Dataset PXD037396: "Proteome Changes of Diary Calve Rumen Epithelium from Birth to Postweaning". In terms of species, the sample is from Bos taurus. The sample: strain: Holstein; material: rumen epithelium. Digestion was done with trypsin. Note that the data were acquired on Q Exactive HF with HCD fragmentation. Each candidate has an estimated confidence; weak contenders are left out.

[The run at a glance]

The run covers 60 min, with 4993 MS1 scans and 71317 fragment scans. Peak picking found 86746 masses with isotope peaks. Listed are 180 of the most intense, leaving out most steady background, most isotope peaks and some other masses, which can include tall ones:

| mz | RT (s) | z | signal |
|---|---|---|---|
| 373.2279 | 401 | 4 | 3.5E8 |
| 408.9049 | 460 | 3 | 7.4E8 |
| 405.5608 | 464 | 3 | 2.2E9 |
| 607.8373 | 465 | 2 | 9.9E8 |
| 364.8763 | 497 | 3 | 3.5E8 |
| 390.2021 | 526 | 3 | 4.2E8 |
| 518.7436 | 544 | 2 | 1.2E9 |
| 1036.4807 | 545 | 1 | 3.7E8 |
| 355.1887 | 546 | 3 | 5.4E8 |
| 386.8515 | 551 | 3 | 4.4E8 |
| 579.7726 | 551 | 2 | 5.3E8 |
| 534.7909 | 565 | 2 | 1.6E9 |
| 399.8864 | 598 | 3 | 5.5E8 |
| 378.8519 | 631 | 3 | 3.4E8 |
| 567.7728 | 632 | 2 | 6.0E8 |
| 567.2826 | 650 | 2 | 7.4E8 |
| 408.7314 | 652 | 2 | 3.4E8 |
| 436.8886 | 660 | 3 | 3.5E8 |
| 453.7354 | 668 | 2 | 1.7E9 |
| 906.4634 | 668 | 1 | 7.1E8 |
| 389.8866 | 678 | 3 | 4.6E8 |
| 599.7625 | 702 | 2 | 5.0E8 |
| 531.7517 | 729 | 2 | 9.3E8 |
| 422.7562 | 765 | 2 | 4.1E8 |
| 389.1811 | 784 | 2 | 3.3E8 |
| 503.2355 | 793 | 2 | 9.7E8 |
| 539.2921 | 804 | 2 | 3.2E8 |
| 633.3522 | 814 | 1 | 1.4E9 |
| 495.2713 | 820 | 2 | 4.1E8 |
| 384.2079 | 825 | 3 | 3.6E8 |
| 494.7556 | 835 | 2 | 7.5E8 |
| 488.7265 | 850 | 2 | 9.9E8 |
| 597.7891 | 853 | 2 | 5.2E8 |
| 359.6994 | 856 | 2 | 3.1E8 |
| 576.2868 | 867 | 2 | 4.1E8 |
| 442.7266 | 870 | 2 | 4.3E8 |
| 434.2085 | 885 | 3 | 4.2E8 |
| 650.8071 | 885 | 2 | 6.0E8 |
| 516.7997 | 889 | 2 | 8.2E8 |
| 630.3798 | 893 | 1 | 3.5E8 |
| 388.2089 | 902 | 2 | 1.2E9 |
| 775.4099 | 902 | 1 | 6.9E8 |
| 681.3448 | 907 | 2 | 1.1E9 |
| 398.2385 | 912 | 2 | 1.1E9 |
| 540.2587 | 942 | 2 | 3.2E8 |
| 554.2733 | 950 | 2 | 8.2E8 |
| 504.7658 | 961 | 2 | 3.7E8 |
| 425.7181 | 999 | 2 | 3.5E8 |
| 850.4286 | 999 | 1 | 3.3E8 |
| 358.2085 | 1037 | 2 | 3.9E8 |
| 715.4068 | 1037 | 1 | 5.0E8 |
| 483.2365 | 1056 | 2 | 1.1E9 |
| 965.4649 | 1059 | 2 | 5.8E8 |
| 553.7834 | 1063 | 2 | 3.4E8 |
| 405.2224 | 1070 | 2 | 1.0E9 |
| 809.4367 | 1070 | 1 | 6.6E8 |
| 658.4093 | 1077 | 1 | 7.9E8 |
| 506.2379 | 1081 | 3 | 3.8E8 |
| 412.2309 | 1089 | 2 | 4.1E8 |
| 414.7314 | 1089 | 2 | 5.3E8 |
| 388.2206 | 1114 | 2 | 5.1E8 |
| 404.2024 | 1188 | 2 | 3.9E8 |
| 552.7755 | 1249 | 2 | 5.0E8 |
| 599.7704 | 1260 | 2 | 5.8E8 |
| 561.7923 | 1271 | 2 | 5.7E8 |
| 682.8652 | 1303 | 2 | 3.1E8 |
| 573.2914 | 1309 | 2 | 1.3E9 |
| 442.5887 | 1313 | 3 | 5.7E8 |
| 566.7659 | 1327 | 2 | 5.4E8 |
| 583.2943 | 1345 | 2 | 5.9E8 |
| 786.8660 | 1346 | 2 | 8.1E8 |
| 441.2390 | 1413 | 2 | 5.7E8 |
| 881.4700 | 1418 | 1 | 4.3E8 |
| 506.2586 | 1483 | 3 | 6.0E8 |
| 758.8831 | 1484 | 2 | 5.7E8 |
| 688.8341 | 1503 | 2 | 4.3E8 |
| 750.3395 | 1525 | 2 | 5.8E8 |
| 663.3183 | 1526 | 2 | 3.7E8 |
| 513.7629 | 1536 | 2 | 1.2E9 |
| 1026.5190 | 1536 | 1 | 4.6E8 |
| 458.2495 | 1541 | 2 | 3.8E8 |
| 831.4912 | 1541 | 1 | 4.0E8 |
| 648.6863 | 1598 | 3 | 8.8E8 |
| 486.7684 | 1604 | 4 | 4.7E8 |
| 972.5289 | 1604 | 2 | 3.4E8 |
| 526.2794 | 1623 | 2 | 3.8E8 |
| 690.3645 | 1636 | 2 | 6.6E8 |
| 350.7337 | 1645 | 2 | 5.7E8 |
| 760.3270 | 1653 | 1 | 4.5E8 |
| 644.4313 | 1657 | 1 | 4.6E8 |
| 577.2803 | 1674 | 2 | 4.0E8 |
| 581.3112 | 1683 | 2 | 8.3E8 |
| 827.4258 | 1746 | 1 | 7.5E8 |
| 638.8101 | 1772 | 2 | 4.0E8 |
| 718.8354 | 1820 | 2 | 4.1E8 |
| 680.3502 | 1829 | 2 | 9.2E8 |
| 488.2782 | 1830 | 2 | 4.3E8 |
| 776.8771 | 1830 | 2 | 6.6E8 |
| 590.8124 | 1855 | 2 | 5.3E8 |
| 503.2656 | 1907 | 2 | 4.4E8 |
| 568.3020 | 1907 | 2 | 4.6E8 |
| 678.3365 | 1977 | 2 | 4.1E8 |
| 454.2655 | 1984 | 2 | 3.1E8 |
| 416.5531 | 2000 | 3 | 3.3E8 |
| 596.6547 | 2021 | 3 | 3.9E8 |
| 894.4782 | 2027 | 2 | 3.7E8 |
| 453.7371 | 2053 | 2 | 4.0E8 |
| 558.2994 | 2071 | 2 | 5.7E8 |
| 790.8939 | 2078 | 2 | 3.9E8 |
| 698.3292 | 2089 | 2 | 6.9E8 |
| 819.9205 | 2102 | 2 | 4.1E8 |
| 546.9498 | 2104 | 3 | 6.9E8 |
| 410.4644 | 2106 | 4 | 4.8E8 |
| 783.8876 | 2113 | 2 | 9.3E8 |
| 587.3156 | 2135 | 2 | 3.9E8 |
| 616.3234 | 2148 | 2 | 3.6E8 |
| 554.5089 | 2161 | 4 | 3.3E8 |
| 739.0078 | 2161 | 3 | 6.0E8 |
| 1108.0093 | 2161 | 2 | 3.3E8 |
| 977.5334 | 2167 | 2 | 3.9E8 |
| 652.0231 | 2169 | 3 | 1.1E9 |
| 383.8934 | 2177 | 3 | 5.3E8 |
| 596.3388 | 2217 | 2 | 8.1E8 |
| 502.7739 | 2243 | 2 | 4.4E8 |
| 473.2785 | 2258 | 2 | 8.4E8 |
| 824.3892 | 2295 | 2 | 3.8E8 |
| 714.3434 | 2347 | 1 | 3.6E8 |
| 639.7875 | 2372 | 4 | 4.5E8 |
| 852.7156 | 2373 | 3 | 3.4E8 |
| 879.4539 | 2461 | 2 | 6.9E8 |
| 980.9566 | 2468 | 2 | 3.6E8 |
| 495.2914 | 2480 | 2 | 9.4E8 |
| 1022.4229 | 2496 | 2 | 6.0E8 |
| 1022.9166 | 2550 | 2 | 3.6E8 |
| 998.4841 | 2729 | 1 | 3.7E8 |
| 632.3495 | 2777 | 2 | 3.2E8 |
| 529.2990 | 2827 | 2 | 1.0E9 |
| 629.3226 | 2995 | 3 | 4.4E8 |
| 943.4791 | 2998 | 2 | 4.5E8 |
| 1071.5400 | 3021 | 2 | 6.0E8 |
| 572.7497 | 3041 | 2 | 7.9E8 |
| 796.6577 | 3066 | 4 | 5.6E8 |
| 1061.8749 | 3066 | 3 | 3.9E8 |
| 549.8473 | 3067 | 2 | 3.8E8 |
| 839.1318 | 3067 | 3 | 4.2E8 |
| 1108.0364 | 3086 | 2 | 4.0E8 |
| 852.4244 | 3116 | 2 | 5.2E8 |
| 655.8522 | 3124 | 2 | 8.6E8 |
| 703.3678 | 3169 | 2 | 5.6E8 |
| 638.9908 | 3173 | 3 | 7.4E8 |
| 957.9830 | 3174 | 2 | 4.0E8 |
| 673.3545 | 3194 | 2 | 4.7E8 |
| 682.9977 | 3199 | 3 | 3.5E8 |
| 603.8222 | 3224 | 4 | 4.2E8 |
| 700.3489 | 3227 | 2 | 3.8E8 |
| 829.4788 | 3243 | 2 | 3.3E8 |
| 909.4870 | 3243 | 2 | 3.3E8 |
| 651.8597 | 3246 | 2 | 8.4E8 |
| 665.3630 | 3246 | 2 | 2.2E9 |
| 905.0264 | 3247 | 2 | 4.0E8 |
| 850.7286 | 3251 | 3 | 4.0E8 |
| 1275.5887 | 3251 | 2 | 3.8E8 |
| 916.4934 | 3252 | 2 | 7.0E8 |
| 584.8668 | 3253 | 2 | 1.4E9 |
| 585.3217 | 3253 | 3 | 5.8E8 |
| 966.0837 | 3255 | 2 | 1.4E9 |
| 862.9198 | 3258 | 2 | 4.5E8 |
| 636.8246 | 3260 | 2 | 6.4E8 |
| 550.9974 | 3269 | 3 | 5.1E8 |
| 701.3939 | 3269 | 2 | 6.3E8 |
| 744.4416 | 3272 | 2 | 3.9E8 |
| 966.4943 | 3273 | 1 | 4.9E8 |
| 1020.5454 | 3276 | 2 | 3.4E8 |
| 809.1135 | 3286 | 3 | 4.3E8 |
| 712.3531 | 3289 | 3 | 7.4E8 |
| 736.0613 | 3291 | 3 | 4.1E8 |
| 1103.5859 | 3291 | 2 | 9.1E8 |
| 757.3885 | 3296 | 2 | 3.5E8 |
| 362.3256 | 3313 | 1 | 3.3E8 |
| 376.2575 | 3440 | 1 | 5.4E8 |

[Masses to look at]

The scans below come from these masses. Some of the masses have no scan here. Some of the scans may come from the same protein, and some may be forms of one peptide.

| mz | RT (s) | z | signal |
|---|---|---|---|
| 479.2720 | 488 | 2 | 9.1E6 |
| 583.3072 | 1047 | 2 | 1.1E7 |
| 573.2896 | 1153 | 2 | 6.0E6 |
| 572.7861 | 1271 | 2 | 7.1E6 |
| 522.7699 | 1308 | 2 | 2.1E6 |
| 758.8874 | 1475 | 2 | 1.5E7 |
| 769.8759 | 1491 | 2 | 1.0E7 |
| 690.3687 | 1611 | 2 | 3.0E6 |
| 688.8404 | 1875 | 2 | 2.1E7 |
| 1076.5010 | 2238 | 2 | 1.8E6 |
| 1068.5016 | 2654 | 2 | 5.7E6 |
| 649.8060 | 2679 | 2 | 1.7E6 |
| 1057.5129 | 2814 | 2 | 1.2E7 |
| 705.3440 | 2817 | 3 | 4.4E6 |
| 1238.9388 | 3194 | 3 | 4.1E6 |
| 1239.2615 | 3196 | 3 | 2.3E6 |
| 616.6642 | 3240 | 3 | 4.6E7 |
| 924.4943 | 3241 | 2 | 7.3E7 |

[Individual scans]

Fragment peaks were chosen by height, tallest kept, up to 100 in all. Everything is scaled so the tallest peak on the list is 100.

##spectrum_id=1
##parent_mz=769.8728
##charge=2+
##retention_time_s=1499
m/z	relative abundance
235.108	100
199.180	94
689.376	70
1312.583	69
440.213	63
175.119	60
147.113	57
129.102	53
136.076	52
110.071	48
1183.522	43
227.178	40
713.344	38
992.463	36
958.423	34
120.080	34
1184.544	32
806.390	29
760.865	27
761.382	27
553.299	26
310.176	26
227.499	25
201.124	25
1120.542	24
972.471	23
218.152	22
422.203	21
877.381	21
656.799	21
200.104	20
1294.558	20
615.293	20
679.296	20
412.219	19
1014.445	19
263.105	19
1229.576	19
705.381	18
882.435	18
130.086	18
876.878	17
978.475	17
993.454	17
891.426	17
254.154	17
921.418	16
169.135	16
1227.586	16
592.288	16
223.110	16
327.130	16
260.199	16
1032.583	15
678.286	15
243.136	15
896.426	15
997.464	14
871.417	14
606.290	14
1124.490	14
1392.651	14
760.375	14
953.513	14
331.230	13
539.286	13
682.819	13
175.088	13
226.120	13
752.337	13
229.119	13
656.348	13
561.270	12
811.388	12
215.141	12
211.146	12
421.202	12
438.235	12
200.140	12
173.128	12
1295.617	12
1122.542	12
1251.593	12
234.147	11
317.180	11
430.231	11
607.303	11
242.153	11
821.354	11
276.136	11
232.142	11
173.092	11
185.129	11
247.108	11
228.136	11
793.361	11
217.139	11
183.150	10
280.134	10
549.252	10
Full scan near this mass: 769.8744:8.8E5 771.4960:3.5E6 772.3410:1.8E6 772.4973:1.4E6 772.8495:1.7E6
Candidate sequences:
  LLEGEDAHLTQYK, carrying a sodium ion in place of a proton (+21.982 Da) at an undetermined site (90%)
Protein: Keratin, type I cytoskeletal 17 (KRT17, A1L595) (or a close relative)
Matched peaks: a2 = 199.180, y11 = 1312.583, y1 = 147.113, y1-H2O = 129.102, imm Y = 136.076, imm H = 110.071, y10 = 1183.522, b2 = 227.178, y12^2 = 713.344, precursor-H2O^2 = 760.865, y2 = 310.176, y11^2 = 656.799, y11-H2O = 1294.558, b11^2 = 615.293, b6 = 679.296, b11 = 1229.576, y1-NH3 = 130.086, y8 = 997.464, b11-H2O^2 = 606.290, b12 = 1392.651, y4 = 539.286, y3-NH3 = 421.202, y3 = 438.235

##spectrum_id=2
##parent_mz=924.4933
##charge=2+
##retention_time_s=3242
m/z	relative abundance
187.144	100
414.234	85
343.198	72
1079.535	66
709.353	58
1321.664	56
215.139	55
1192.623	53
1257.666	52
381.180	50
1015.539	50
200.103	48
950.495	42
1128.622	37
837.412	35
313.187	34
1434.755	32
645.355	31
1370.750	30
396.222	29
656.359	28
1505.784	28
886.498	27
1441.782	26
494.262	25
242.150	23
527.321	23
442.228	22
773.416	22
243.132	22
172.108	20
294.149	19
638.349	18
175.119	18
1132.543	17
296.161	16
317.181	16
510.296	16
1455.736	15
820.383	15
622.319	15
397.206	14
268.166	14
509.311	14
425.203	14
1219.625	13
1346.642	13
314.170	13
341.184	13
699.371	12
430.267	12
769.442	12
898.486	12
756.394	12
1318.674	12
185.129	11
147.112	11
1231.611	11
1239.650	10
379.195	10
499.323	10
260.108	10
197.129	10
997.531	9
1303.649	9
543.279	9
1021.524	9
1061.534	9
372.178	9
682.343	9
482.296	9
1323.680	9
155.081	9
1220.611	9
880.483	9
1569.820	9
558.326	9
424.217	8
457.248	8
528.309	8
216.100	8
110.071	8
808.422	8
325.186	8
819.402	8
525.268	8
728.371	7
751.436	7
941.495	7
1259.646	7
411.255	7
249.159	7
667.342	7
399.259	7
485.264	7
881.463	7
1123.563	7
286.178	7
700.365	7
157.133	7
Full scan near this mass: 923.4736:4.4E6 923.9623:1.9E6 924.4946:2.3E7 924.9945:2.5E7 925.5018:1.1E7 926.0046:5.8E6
Candidate sequences:
  TLQALEIELQSQLSM(ox)K (99%)
Protein: Keratin, type I cytoskeletal 17 (KRT17, A1L595) (or a close relative)
Matched peaks: a2 = 187.144, b4 = 414.234, b3 = 343.198, y9 = 1079.535, y6 = 709.353, y11 = 1321.664, b2 = 215.139, y10 = 1192.623, y11-CH4SO = 1257.666, y3 = 381.180, y9-CH4SO = 1015.539, int. QA = 200.103, y8 = 950.495, y10-CH4SO = 1128.622, y7 = 837.412, int. LQA = 313.187, y12 = 1434.755, y6-CH4SO = 645.355, y12-CH4SO = 1370.750, b4-H2O = 396.222, b6 = 656.359, y13 = 1505.784, y8-CH4SO = 886.498, y13-CH4SO = 1441.782, y4 = 494.262, int. LQ = 242.150, b5 = 527.321, int. QALE = 442.228, y7-CH4SO = 773.416, int. LE = 243.132, int. QA-CO = 172.108, y2 = 294.149, b6-H2O = 638.349, int. ALE-H2O = 296.161, y3-CH4SO = 317.181, b5-NH3 = 510.296, y7-NH3 = 820.383, y5 = 622.319, b4-NH3 = 397.206, b5-H2O = 509.311, int. ALE = 314.170, y4-CH4SO = 430.267, b7 = 769.442, b8 = 898.486, int. AL = 185.129, y1 = 147.112, a5 = 499.323, b2-H2O = 197.129, y11-H2O = 1303.649, y9-H2O = 1061.534, int. EIE = 372.178, b8-H2O = 880.483, y5-CH4SO = 558.326, int. QS = 216.100, y14-H2O^2 = 808.422, b3-H2O = 325.186, y7-H2O = 819.402, b7-H2O = 751.436, b8-NH3 = 881.463, int. AL-CO = 157.133

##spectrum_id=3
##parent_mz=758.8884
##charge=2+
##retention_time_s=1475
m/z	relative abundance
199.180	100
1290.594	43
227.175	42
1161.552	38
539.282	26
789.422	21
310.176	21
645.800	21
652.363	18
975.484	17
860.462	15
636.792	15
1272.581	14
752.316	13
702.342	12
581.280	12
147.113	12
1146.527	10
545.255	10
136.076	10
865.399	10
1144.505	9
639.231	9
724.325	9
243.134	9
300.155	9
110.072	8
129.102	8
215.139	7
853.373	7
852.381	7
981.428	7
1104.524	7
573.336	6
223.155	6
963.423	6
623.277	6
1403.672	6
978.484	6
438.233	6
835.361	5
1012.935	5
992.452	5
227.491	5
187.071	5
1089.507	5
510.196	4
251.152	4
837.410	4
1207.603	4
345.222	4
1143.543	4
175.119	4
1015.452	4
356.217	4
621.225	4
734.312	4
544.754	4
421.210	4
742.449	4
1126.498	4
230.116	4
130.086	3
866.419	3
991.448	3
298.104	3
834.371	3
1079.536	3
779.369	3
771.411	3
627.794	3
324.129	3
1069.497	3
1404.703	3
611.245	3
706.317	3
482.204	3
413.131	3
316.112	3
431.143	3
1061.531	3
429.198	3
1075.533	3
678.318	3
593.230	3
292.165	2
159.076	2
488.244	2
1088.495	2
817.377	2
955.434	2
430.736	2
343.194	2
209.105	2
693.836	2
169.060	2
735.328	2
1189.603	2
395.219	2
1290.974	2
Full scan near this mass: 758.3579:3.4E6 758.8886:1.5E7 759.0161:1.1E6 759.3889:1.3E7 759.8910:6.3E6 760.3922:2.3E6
Compared with scan 1, this peptide measures about 21.97 Da lighter. Recurring here: that scan's b2, y1, y2, y3 and y4. Shifted by that mass, divided by the ion's charge: that scan's b11 to 1207.603, y8 to 975.484, y10 to 1161.552, y11 to 1290.594, y11^2 to 645.800.
Candidate sequences:
  LLEGEDAHLTQYK (99%)
Protein: Keratin, type I cytoskeletal 17 (KRT17, A1L595) (or a close relative)
Matched peaks: a2 = 199.180, y11 = 1290.594, b2 = 227.175, y10 = 1161.552, y4 = 539.282, y6 = 789.422, y2 = 310.176, y11^2 = 645.800, y5 = 652.363, y8 = 975.484, y7 = 860.462, y11-H2O^2 = 636.792, y11-H2O = 1272.581, y12^2 = 702.342, y10^2 = 581.280, y1 = 147.113, imm Y = 136.076, b8 = 865.399, int. LE = 243.134, int. LEG = 300.155, imm H = 110.072, y1-H2O = 129.102, int. LT = 215.139, y9 = 1104.524, int. HL-CO = 223.155, y12 = 1403.672, b9 = 978.484, y3 = 438.233, int. EG = 187.071, int. HL = 251.152, a8 = 837.410, b11 = 1207.603, y10-H2O = 1143.543, b3 = 356.217, y3-NH3 = 421.210, y1-NH3 = 130.086, int. EGE-H2O = 298.104, b10 = 1079.536, y6-H2O = 771.411, int. DAH = 324.129, int. EGE = 316.112, int. EGED = 431.143, b10-H2O = 1061.531, int. LEGE = 429.198, y2-H2O = 292.165, int. EG-CO = 159.076, y8^2 = 488.244, y7^2 = 430.736, int. LTQ = 343.194, int. AH = 209.105, y12-NH3^2 = 693.836, int. EG-H2O = 169.060, y6^2 = 395.219

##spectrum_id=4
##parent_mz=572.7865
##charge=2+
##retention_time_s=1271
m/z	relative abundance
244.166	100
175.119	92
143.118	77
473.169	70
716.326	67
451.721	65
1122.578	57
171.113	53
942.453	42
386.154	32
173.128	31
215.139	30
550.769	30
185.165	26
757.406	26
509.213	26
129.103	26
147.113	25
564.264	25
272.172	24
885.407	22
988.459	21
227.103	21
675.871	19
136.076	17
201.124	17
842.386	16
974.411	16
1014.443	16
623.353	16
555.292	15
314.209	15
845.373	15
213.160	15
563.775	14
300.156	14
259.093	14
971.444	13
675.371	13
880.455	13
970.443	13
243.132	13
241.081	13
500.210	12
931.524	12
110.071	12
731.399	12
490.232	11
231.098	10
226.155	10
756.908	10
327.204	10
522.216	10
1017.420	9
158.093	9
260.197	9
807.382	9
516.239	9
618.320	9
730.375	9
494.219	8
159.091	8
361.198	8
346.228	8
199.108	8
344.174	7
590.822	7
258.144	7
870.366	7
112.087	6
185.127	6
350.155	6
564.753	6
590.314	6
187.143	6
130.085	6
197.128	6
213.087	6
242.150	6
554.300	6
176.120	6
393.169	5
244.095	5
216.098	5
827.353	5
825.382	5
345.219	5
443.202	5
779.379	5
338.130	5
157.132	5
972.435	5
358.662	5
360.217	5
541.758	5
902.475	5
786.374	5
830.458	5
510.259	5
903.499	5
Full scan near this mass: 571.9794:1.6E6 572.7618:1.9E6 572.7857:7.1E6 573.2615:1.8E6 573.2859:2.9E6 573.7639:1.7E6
Candidate sequences:
  LEQEIATYR and a sodium ion in place of a proton (+21.982 Da), position not fixed by the fragments (40%)
Protein: Keratin, type I cytoskeletal 17 (KRT17, A1L595) (or a close relative), if the peptide is right
Matched peaks: y1 = 175.119, a8 = 942.453, precursor-NH3^2 = 564.264, imm Y = 136.076, y8-NH3 = 1014.443, y5 = 623.353, precursor-H2O^2 = 563.775, b8+i = 971.444, y7 = 880.455, b8 = 970.443, b4 = 522.216, y1-NH3 = 158.093, b7 = 807.382, y8^2 = 516.239, a4 = 494.219, imm R-NH3 = 112.087, y1+i = 176.120, b3 = 393.169, y4 = 510.259

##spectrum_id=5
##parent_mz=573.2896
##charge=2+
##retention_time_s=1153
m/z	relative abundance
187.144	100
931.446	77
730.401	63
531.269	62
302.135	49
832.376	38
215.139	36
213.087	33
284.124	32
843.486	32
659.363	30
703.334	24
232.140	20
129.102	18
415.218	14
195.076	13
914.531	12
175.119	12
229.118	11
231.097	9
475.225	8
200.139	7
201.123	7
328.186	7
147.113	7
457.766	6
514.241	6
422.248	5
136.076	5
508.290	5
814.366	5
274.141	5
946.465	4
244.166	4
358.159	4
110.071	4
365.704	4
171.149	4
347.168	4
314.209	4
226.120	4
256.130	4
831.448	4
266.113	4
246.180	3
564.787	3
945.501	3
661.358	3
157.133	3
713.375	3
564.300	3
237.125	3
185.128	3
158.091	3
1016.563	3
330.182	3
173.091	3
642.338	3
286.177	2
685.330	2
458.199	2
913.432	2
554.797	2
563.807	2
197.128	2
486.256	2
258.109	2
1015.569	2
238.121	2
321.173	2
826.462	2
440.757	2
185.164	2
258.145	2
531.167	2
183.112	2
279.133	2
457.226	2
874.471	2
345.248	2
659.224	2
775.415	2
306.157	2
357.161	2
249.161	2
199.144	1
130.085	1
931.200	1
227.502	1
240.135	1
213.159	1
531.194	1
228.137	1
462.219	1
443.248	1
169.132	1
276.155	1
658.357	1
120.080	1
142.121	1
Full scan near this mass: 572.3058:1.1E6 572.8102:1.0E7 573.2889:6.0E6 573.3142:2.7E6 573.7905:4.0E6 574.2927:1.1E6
Candidate sequences:
  TIVEEVQDGR (99%)
Protein: Keratin, type I cytoskeletal 17 (KRT17, A1L595) (or a close relative)
Matched peaks: a2 = 187.144, y8 = 931.446, y7 = 832.376, b2 = 215.139, y6 = 703.334, y2 = 232.140, y1 = 175.119, y4 = 475.225, y7-H2O = 814.366, int. VEE = 358.159, y3 = 347.168, b3 = 314.209, precursor-NH3^2 = 564.787, y1-NH3 = 158.091, y6-H2O = 685.330, y4-NH3 = 458.199, y8-H2O = 913.432, b2-H2O = 197.128, y5-NH3^2 = 279.133, y8-H2O^2 = 457.226, b4 = 443.248

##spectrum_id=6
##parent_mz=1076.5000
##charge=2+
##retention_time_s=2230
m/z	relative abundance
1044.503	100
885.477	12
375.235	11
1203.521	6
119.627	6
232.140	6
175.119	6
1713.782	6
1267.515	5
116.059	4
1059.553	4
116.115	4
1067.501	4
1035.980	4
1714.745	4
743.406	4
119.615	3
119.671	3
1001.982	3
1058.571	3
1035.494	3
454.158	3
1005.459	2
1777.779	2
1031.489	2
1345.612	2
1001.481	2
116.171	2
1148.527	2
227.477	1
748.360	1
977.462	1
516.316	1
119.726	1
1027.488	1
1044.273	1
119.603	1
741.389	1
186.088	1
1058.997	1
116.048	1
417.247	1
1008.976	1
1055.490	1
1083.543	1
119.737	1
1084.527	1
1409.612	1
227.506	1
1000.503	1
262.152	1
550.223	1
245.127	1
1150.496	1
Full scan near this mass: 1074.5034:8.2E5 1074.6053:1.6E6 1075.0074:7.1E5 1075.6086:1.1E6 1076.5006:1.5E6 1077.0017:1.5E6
Candidate sequences:
  GQVGGEINVEM(ox)DAAPGVDLSR with a sodium ion in place of a proton (+21.982 Da); the site is not settled (40%)
Protein: Keratin, type I cytoskeletal 17 (KRT17, A1L595) (or a close relative), if the peptide is right
Matched peaks: precursor-CH4SO^2 = 1044.503, y9 = 885.477, y3 = 375.235, b12-CH4SO = 1203.521, y1 = 175.119, b12 = 1267.515, precursor-H2O^2 = 1067.501, y7 = 743.406, b10 = 1005.459, b18 = 1777.779, a10 = 977.462, b2 = 186.088, y11-CH4SO = 1083.543, b14 = 1409.612, y10 = 1000.503, y2 = 262.152, b6 = 550.223, y2-NH3 = 245.127

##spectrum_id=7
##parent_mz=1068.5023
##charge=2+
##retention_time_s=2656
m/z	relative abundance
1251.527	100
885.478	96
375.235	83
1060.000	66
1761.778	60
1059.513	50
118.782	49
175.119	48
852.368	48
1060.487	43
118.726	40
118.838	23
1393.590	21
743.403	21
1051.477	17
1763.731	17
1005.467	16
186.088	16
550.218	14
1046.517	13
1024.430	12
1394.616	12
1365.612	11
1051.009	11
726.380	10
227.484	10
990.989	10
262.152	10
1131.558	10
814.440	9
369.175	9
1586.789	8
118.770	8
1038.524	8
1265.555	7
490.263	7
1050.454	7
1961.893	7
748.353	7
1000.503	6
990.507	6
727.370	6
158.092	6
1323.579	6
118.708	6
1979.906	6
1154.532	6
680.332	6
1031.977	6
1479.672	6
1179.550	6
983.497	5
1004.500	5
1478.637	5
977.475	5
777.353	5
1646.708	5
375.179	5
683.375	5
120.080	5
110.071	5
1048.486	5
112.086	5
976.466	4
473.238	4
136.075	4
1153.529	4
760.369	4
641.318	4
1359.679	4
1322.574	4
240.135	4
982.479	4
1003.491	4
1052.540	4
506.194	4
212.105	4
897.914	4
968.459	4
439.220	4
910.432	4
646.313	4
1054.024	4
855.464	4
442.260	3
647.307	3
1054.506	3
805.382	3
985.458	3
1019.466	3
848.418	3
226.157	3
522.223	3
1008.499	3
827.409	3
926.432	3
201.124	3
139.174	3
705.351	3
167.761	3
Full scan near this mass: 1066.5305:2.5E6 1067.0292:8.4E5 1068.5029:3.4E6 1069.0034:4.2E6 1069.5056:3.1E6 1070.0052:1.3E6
Candidate sequences:
  GQVGGEINVEMDAAPGVDLSR, carrying a sodium ion in place of a proton (+21.982 Da) at an undetermined site (90%)
Protein: Keratin, type I cytoskeletal 17 (KRT17, A1L595) (or a close relative)
Matched peaks: b12 = 1251.527, y9 = 885.478, y3 = 375.235, precursor-NH3^2 = 1060.000, b18 = 1761.778, precursor-H2O^2 = 1059.513, y1 = 175.119, b14 = 1393.590, y7 = 743.403, b10 = 1005.467, b2 = 186.088, b6 = 550.218, a14 = 1365.612, y7-NH3 = 726.380, y2 = 262.152, y11 = 1131.558, y8 = 814.440, int. PGVD = 369.175, y15 = 1586.789, y4 = 490.263, b20 = 1961.893, y10 = 1000.503, a2 = 158.092, b13+i = 1323.579, y13^2 = 680.332, y10-NH3 = 983.497, b8 = 777.353, imm R-NH3 = 112.086, y4-NH3 = 473.238, y13 = 1359.679, b13 = 1322.574, int. AAP = 240.135, y17^2 = 897.914, y18^2 = 926.432, int. LS = 201.124

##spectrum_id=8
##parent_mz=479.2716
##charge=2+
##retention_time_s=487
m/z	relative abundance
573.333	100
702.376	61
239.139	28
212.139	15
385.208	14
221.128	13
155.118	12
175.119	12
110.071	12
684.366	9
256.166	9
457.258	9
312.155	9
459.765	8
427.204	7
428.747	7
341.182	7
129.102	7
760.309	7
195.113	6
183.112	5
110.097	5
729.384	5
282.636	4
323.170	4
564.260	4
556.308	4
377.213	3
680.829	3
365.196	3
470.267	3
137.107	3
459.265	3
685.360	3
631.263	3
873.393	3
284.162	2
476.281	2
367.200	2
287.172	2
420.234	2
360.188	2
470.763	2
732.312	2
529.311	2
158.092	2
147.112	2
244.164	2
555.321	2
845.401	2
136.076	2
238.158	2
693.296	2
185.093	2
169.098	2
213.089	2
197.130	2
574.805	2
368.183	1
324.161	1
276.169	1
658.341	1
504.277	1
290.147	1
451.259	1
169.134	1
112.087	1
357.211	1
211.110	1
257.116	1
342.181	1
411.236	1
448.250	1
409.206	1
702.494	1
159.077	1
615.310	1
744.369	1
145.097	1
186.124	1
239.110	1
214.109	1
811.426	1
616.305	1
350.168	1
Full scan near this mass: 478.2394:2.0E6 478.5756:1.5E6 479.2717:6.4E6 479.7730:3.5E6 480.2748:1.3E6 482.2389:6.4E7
Candidate sequences:
  (+26)-TKEPVTTR (80%)
Protein: Keratin, type I cytoskeletal 17 (KRT17, A1L595) (or a close relative), if the peptide is right
Matched peaks: y5 = 573.333, y6 = 702.376, b2-NH3 = 239.139, b3 = 385.208, y1 = 175.119, y6-H2O = 684.366, b2 = 256.166, y5-NH3 = 556.308, y3 = 377.213, precursor-H2O^2 = 470.267, y6-NH3 = 685.360, y4 = 476.281, b3-H2O = 367.200, y5^2 = 287.172, y3-NH3 = 360.188, precursor-NH3^2 = 470.763, y1-NH3 = 158.092, y5-H2O = 555.321, b2-H2O = 238.158, b3-NH3 = 368.183, y2 = 276.169, imm R-NH3 = 112.087, a3 = 357.211

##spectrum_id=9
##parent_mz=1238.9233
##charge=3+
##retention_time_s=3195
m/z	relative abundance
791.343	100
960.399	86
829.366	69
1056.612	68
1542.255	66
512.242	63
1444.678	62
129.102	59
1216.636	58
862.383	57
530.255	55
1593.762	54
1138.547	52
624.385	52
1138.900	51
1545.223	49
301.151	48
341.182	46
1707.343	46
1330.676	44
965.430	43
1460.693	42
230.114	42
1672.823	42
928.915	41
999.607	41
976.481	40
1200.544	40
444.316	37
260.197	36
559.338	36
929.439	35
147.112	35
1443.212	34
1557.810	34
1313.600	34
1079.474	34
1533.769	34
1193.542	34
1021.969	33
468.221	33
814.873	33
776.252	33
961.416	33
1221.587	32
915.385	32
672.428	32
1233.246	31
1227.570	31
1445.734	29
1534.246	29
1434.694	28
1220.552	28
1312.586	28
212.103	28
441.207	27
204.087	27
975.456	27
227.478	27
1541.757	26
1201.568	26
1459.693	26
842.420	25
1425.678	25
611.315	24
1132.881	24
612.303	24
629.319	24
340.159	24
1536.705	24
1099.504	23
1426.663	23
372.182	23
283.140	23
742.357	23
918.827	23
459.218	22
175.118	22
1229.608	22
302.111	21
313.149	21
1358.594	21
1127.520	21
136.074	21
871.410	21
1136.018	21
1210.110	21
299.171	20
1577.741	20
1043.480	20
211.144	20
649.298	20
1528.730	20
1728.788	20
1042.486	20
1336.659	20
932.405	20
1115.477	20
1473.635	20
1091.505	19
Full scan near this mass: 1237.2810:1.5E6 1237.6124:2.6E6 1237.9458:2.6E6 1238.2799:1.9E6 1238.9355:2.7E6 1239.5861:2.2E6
Candidate sequences:
  WDPDKTGDKPHMQTYEIDLNNC(cam)GPMVLDALIK (99%)
Protein: Succinate dehydrogenase [ubiquinone] iron-sulfur subunit, mitochondrial (SDHB, Q3T189)
Matched peaks: y10 = 1056.612, y1-H2O = 129.102, y11 = 1216.636, int. GDK = 301.151, int. PDK = 341.182, y30^2 = 1707.343, y12 = 1330.676, b16^2 = 965.430, y15 = 1672.823, y9 = 999.607, y4 = 444.316, y2 = 260.197, y5 = 559.338, y1 = 147.112, y14 = 1557.810, b18^2 = 1079.474, b17^2 = 1021.969, b8 = 915.385, y6 = 672.428, precursor-NH3^3 = 1233.246, b13 = 1536.705, b2 = 302.111, b23^2 = 1358.594, b19-NH3^2 = 1127.520, imm Y = 136.074, b19^2 = 1136.018, b9 = 1043.480, y27-NH3^2 = 1528.730, y23^2 = 1336.659

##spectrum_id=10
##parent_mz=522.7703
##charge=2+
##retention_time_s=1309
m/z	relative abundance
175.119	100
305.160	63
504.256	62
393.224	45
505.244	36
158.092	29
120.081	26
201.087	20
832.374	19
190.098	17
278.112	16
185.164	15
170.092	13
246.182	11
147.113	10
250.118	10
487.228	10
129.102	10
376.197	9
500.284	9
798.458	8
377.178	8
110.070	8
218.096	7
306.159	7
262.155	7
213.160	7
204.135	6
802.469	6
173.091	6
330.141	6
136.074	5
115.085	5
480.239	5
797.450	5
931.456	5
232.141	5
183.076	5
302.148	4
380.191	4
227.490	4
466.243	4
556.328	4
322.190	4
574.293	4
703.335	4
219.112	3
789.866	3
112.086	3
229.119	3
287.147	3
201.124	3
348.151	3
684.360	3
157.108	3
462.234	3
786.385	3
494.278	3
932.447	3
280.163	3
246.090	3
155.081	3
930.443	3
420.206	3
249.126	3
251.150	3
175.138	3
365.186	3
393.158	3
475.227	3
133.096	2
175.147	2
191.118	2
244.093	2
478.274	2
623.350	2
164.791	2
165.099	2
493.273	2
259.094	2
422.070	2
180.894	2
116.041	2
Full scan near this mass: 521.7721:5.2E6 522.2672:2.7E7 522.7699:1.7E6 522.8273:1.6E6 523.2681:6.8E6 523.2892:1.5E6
Against scan 5, the neutral mass is about 101.04 Da lighter. Recurring here: scan 5's y1, y2, y4, y6, y7 and y8.
Candidate sequences:
  IVEEVQDGR (99%)
Protein: Keratin, type I cytoskeletal 17 (KRT17, A1L595) (or a close relative)
Matched peaks: y1 = 175.119, y1-NH3 = 158.092, y7 = 832.374, a2 = 185.164, b2 = 213.160, y3-NH3 = 330.141, y8 = 931.456, y2 = 232.141, y5 = 574.293, y6 = 703.335, imm R-NH3 = 112.086, y1-H2O = 157.108, y4 = 475.227

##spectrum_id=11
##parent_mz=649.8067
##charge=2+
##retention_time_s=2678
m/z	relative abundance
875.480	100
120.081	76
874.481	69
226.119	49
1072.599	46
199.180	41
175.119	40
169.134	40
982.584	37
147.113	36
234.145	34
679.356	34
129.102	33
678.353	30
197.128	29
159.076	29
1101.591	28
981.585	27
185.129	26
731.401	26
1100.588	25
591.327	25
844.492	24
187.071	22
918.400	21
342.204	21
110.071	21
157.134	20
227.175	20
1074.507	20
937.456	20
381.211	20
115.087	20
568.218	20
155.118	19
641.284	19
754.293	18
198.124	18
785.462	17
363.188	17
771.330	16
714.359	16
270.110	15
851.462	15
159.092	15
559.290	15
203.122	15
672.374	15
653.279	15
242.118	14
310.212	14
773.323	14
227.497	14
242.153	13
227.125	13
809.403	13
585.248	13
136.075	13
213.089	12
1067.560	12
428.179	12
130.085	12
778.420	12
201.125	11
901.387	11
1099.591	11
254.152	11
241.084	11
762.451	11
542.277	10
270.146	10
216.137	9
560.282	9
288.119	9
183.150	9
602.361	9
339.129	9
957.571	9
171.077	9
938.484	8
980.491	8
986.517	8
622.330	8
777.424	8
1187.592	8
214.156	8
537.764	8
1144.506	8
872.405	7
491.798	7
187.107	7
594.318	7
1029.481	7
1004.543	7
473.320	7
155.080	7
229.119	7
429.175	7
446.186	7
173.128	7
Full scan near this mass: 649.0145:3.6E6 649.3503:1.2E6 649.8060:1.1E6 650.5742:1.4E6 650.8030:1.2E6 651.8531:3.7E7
Candidate sequences:
  (+26)-KDAEDWFFSK (85%)
Protein: Keratin, type I cytoskeletal 17 (KRT17, A1L595) (or a close relative)
Matched peaks: imm F = 120.081, y1 = 147.113, y2 = 234.145, y1-H2O = 129.102, b7 = 918.400, y3 = 381.211, b5-NH3 = 568.218, b1 = 155.118, precursor-NH3^2 = 641.284, b6 = 771.330, y5 = 714.359, imm W = 159.092, a2 = 242.153, b5 = 585.248, y1-NH3 = 130.085, b2 = 270.146, y2-H2O = 216.137, y9 = 1144.506, y8 = 1029.481

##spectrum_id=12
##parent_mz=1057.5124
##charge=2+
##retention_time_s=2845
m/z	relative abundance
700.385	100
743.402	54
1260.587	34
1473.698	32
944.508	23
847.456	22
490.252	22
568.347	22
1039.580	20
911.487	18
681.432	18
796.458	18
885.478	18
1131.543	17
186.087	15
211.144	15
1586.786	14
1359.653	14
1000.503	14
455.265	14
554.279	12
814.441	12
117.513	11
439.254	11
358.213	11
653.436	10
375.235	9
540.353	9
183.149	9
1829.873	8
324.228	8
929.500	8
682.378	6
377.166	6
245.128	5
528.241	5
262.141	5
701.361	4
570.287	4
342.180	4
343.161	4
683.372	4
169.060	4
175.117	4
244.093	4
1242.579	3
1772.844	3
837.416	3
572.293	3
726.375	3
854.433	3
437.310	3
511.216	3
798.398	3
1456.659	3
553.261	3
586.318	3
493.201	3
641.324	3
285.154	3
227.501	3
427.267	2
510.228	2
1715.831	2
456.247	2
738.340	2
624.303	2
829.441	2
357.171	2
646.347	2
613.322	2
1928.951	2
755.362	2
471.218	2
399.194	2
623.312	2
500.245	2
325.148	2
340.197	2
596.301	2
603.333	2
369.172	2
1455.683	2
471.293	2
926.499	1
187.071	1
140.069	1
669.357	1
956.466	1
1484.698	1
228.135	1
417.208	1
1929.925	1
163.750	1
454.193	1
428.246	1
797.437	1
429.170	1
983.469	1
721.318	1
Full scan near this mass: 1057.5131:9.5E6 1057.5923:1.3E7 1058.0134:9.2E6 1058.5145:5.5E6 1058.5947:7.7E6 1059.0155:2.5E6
Relative to scan 7, the neutral mass is about 21.98 Da lighter. Shared peaks include scan 7's y3, y7, y8, y9, y10, y11, y13 and y15. Shifted by that mass: scan 7's b6 to 528.241, b8 to 755.362, b10 to 983.469.
Candidate sequences:
  GQVGGEINVEMDAAPGVDLSR (99%)
Protein: Keratin, type I cytoskeletal 17 (KRT17, A1L595) (or a close relative)
Matched peaks: y7 = 743.402, y12 = 1260.587, y14 = 1473.698, y9 = 885.478, y11 = 1131.543, b2 = 186.087, y15 = 1586.786, y13 = 1359.653, y10 = 1000.503, y8 = 814.441, y3-NH3 = 358.213, y3 = 375.235, y18 = 1829.873, y2-NH3 = 245.128, b6 = 528.241, b4 = 342.180, int. NVE = 343.161, b2-NH3 = 169.060, y1 = 175.117, int. GGE = 244.093, y12-H2O = 1242.579, y17 = 1772.844, b9-NH3 = 837.416, y7-NH3 = 726.375, b9 = 854.433, b6-NH3 = 511.216, y14-NH3 = 1456.659, b7 = 641.324, b3 = 285.154, b6-H2O = 510.228, y16 = 1715.831, int. EINV = 456.247, b8-NH3 = 738.340, b7-NH3 = 624.303, y6 = 646.347, y19 = 1928.951, b8 = 755.362, b5 = 399.194, b7-H2O = 623.312, a6 = 500.245, b4-NH3 = 325.148, y14-H2O = 1455.683, int. GE = 187.071, y19-NH3^2 = 956.466, int. QV = 228.135, b10 = 983.469

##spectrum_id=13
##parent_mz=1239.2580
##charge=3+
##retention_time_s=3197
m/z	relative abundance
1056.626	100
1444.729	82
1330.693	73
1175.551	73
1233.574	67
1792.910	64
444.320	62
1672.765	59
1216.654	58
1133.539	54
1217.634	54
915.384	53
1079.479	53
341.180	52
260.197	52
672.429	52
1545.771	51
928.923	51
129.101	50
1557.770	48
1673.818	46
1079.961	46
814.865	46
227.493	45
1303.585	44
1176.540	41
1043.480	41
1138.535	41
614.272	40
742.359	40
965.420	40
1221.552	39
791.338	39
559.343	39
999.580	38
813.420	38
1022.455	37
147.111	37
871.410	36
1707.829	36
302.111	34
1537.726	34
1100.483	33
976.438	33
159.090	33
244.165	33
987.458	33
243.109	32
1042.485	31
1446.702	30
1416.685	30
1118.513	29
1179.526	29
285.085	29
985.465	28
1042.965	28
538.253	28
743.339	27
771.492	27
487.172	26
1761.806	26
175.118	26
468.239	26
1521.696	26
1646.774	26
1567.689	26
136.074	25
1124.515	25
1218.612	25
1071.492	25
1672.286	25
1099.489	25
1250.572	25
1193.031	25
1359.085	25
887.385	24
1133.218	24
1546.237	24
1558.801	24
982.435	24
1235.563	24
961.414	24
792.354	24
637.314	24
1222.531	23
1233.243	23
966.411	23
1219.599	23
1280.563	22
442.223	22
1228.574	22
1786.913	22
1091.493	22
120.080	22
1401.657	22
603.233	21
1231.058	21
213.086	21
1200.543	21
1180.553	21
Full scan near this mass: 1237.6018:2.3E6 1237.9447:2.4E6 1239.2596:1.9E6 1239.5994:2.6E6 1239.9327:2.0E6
Relative to scan 9, this peptide measures about 1.00 Da heavier. Shared peaks include that scan's y1, y2, y4, y5, y6, y10, y11 and y12. Moved by the same mass, divided by the ion's charge: that scan's b23^2 to 1359.085, y14 to 1558.801, y15 to 1673.818, y30^2 to 1707.829.
Candidate sequences:
  WDPDKTGDKPHMQTYEIDLN(deam)NC(cam)GPMVLDALIK (60%)
  WDPDKTGDKPHMQTYEIDLNN(deam)C(cam)GPMVLDALIK (30%)
Protein: Succinate dehydrogenase [ubiquinone] iron-sulfur subunit, mitochondrial (SDHB, Q3T189)
Matched peaks, assuming the first: y10 = 1056.626, y12 = 1330.693, precursor-NH3^3 = 1233.574, y4 = 444.320, y11 = 1216.654, b8 = 915.384, b18^2 = 1079.479, int. PDK = 341.180, y2 = 260.197, y6 = 672.429, y1-H2O = 129.101, y15 = 1673.818, b9 = 1043.480, b16^2 = 965.420, y5 = 559.343, y9 = 999.580, y1 = 147.111, y30^2 = 1707.829, b2 = 302.111, y27^2 = 1537.726, imm W = 159.090, b6 = 743.339, y7 = 771.492, imm Y = 136.074, b21^2 = 1250.572, b23^2 = 1359.085, a8 = 887.385, y14 = 1558.801, precursor-H2O^3 = 1233.243, y16 = 1786.913

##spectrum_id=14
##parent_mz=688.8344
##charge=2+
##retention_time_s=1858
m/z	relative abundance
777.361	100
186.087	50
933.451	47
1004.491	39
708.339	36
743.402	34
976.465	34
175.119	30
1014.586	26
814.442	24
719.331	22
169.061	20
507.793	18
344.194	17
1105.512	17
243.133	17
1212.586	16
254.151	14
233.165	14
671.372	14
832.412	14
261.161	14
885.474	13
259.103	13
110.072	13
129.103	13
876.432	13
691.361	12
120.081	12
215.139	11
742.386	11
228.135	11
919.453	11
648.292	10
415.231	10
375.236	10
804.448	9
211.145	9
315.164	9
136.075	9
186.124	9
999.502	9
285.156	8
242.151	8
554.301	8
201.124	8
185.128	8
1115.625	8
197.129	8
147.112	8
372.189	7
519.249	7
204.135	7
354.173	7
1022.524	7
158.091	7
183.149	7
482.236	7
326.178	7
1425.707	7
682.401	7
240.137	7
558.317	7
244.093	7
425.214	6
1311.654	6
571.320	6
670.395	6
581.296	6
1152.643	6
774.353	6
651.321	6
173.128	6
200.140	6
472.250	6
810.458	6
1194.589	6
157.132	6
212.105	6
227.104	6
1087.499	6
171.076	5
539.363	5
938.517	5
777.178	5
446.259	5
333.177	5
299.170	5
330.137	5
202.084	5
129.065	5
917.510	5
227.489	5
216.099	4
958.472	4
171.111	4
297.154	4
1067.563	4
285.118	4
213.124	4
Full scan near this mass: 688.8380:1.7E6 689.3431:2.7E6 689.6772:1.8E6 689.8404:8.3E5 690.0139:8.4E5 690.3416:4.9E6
Candidate sequences:
  ASLEGSLAETENR (90%)
Protein: Keratin, type I cytoskeletal 17 (KRT17, A1L595) (or a close relative)
Matched peaks: y9 = 976.465, y1 = 175.119, y6 = 719.331, y10 = 1105.512, b3-H2O = 254.151, y7 = 832.412, y8 = 919.453, y5 = 648.292, y4 = 519.249, y1-NH3 = 158.091, y10-H2O = 1087.499
Apparently also in the isolation window: IFTPLLHHIER, 2+, precursor 688.40. Ions: b2 = 261.161, y4 = 554.301, y5 = 691.361, y6 = 804.448, y8 = 1014.586, y9 = 1115.625

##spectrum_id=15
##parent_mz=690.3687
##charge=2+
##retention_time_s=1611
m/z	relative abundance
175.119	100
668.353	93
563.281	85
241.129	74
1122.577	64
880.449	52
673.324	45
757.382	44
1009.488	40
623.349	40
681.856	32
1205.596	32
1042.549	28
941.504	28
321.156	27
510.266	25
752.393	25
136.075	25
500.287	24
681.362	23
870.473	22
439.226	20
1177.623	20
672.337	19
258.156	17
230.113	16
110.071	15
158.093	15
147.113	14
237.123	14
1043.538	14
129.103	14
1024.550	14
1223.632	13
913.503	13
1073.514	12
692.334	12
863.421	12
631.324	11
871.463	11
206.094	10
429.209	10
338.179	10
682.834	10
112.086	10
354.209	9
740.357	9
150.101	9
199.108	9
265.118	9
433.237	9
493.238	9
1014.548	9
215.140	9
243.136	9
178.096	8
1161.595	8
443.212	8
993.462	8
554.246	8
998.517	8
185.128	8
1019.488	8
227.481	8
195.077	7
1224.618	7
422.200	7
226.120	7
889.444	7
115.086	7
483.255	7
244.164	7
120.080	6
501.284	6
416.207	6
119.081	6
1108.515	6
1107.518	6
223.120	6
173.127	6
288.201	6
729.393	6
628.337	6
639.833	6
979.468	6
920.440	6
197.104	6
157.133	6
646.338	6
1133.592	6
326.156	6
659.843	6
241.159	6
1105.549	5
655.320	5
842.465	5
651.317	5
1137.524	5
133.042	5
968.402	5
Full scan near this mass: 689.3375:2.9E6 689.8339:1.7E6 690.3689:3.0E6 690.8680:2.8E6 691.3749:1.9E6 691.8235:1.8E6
Candidate sequences:
  TRLEQEIATYR (99%)
Protein: Keratin, type I cytoskeletal 17 (KRT17, A1L595) (or a close relative)
Matched peaks: y1 = 175.119, b2-NH3 = 241.129, y9 = 1122.577, y7 = 880.449, b6 = 757.382, y8 = 1009.488, y5 = 623.349, precursor-NH3^2 = 681.856, b9 = 1042.549, b8 = 941.504, y2-NH3 = 321.156, y4 = 510.266, y6 = 752.393, imm Y = 136.075, b4 = 500.287, precursor-H2O^2 = 681.362, b7 = 870.473, y3 = 439.226, b2 = 258.156, y1-NH3 = 158.093, int. TY-CO = 237.123, b9-H2O = 1024.550, a8 = 913.503, y7-NH3 = 863.421, y10-NH3^2 = 631.324, y2 = 338.179, imm R-NH3 = 112.086, b3-NH3 = 354.209, b6-NH3 = 740.357, int. TY = 265.118, y4-NH3 = 493.238, a9 = 1014.548, int. IA = 185.128, y3-NH3 = 422.200, b4-NH3 = 483.255, b5 = 628.337, int. IA-CO = 157.133, y9-NH3 = 1105.549, a7 = 842.465

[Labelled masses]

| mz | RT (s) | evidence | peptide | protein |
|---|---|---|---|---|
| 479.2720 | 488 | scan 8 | (+26)-TKEPVTTR (uncertain) | KRT17 (or a close relative), if the peptide is right |
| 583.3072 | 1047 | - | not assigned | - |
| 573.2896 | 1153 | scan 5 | TIVEEVQDGR | KRT17 (or a close relative) |
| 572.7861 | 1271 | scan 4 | LEQEIATYR + a sodium ion in place of a proton (+21.982 Da) (site open) (only a guess) | KRT17 (or a close relative), if the peptide is right |
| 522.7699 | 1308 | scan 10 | IVEEVQDGR | KRT17 (or a close relative) |
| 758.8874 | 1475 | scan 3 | LLEGEDAHLTQYK | KRT17 (or a close relative) |
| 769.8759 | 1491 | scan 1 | LLEGEDAHLTQYK and a sodium ion in place of a proton (+21.982 Da), position not fixed by the fragments | KRT17 (or a close relative) |
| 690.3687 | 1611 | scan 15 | TRLEQEIATYR | KRT17 (or a close relative) |
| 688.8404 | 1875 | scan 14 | ASLEGSLAETENR | KRT17 (or a close relative) |
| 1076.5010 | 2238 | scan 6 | GQVGGEINVEM(ox)DAAPGVDLSR plus a sodium ion in place of a proton (+21.982 Da), site not determined (only a guess) | KRT17 (or a close relative), if the peptide is right |
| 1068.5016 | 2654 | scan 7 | GQVGGEINVEMDAAPGVDLSR and a sodium ion in place of a proton (+21.982 Da), position not fixed by the fragments | KRT17 (or a close relative) |
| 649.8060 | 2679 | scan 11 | (+26)-KDAEDWFFSK | KRT17 (or a close relative) |
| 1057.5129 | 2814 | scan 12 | GQVGGEINVEMDAAPGVDLSR | KRT17 (or a close relative) |
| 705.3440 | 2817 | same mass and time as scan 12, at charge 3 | GQVGGEINVEMDAAPGVDLSR | KRT17 (or a close relative) |
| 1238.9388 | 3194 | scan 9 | WDPDKTGDKPHMQTYEIDLNNC(cam)GPMVLDALIK | SDHB |
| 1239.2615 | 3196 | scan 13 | WDPDKTGDKPHMQTYEIDLN(deam)NC(cam)GPMVLDALIK (uncertain) | SDHB |
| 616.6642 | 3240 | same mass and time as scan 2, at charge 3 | TLQALEIELQSQLSM(ox)K | KRT17 (or a close relative) |
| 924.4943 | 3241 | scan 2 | TLQALEIELQSQLSM(ox)K | KRT17 (or a close relative) |

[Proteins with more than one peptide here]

- Scans 1, 2, 3, 5, 7, 10, 11, 12, 14 and 15: 8 peptides of Keratin, type I cytoskeletal 17 (KRT17, A1L595). These scans cover residues 239-259, 277-286, 314-342, 383-393, 395-407 and 419-428 of its 441 residues. 1 of the peptides could also come from a close relative. Scans 4, 6 and 8 may belong here too.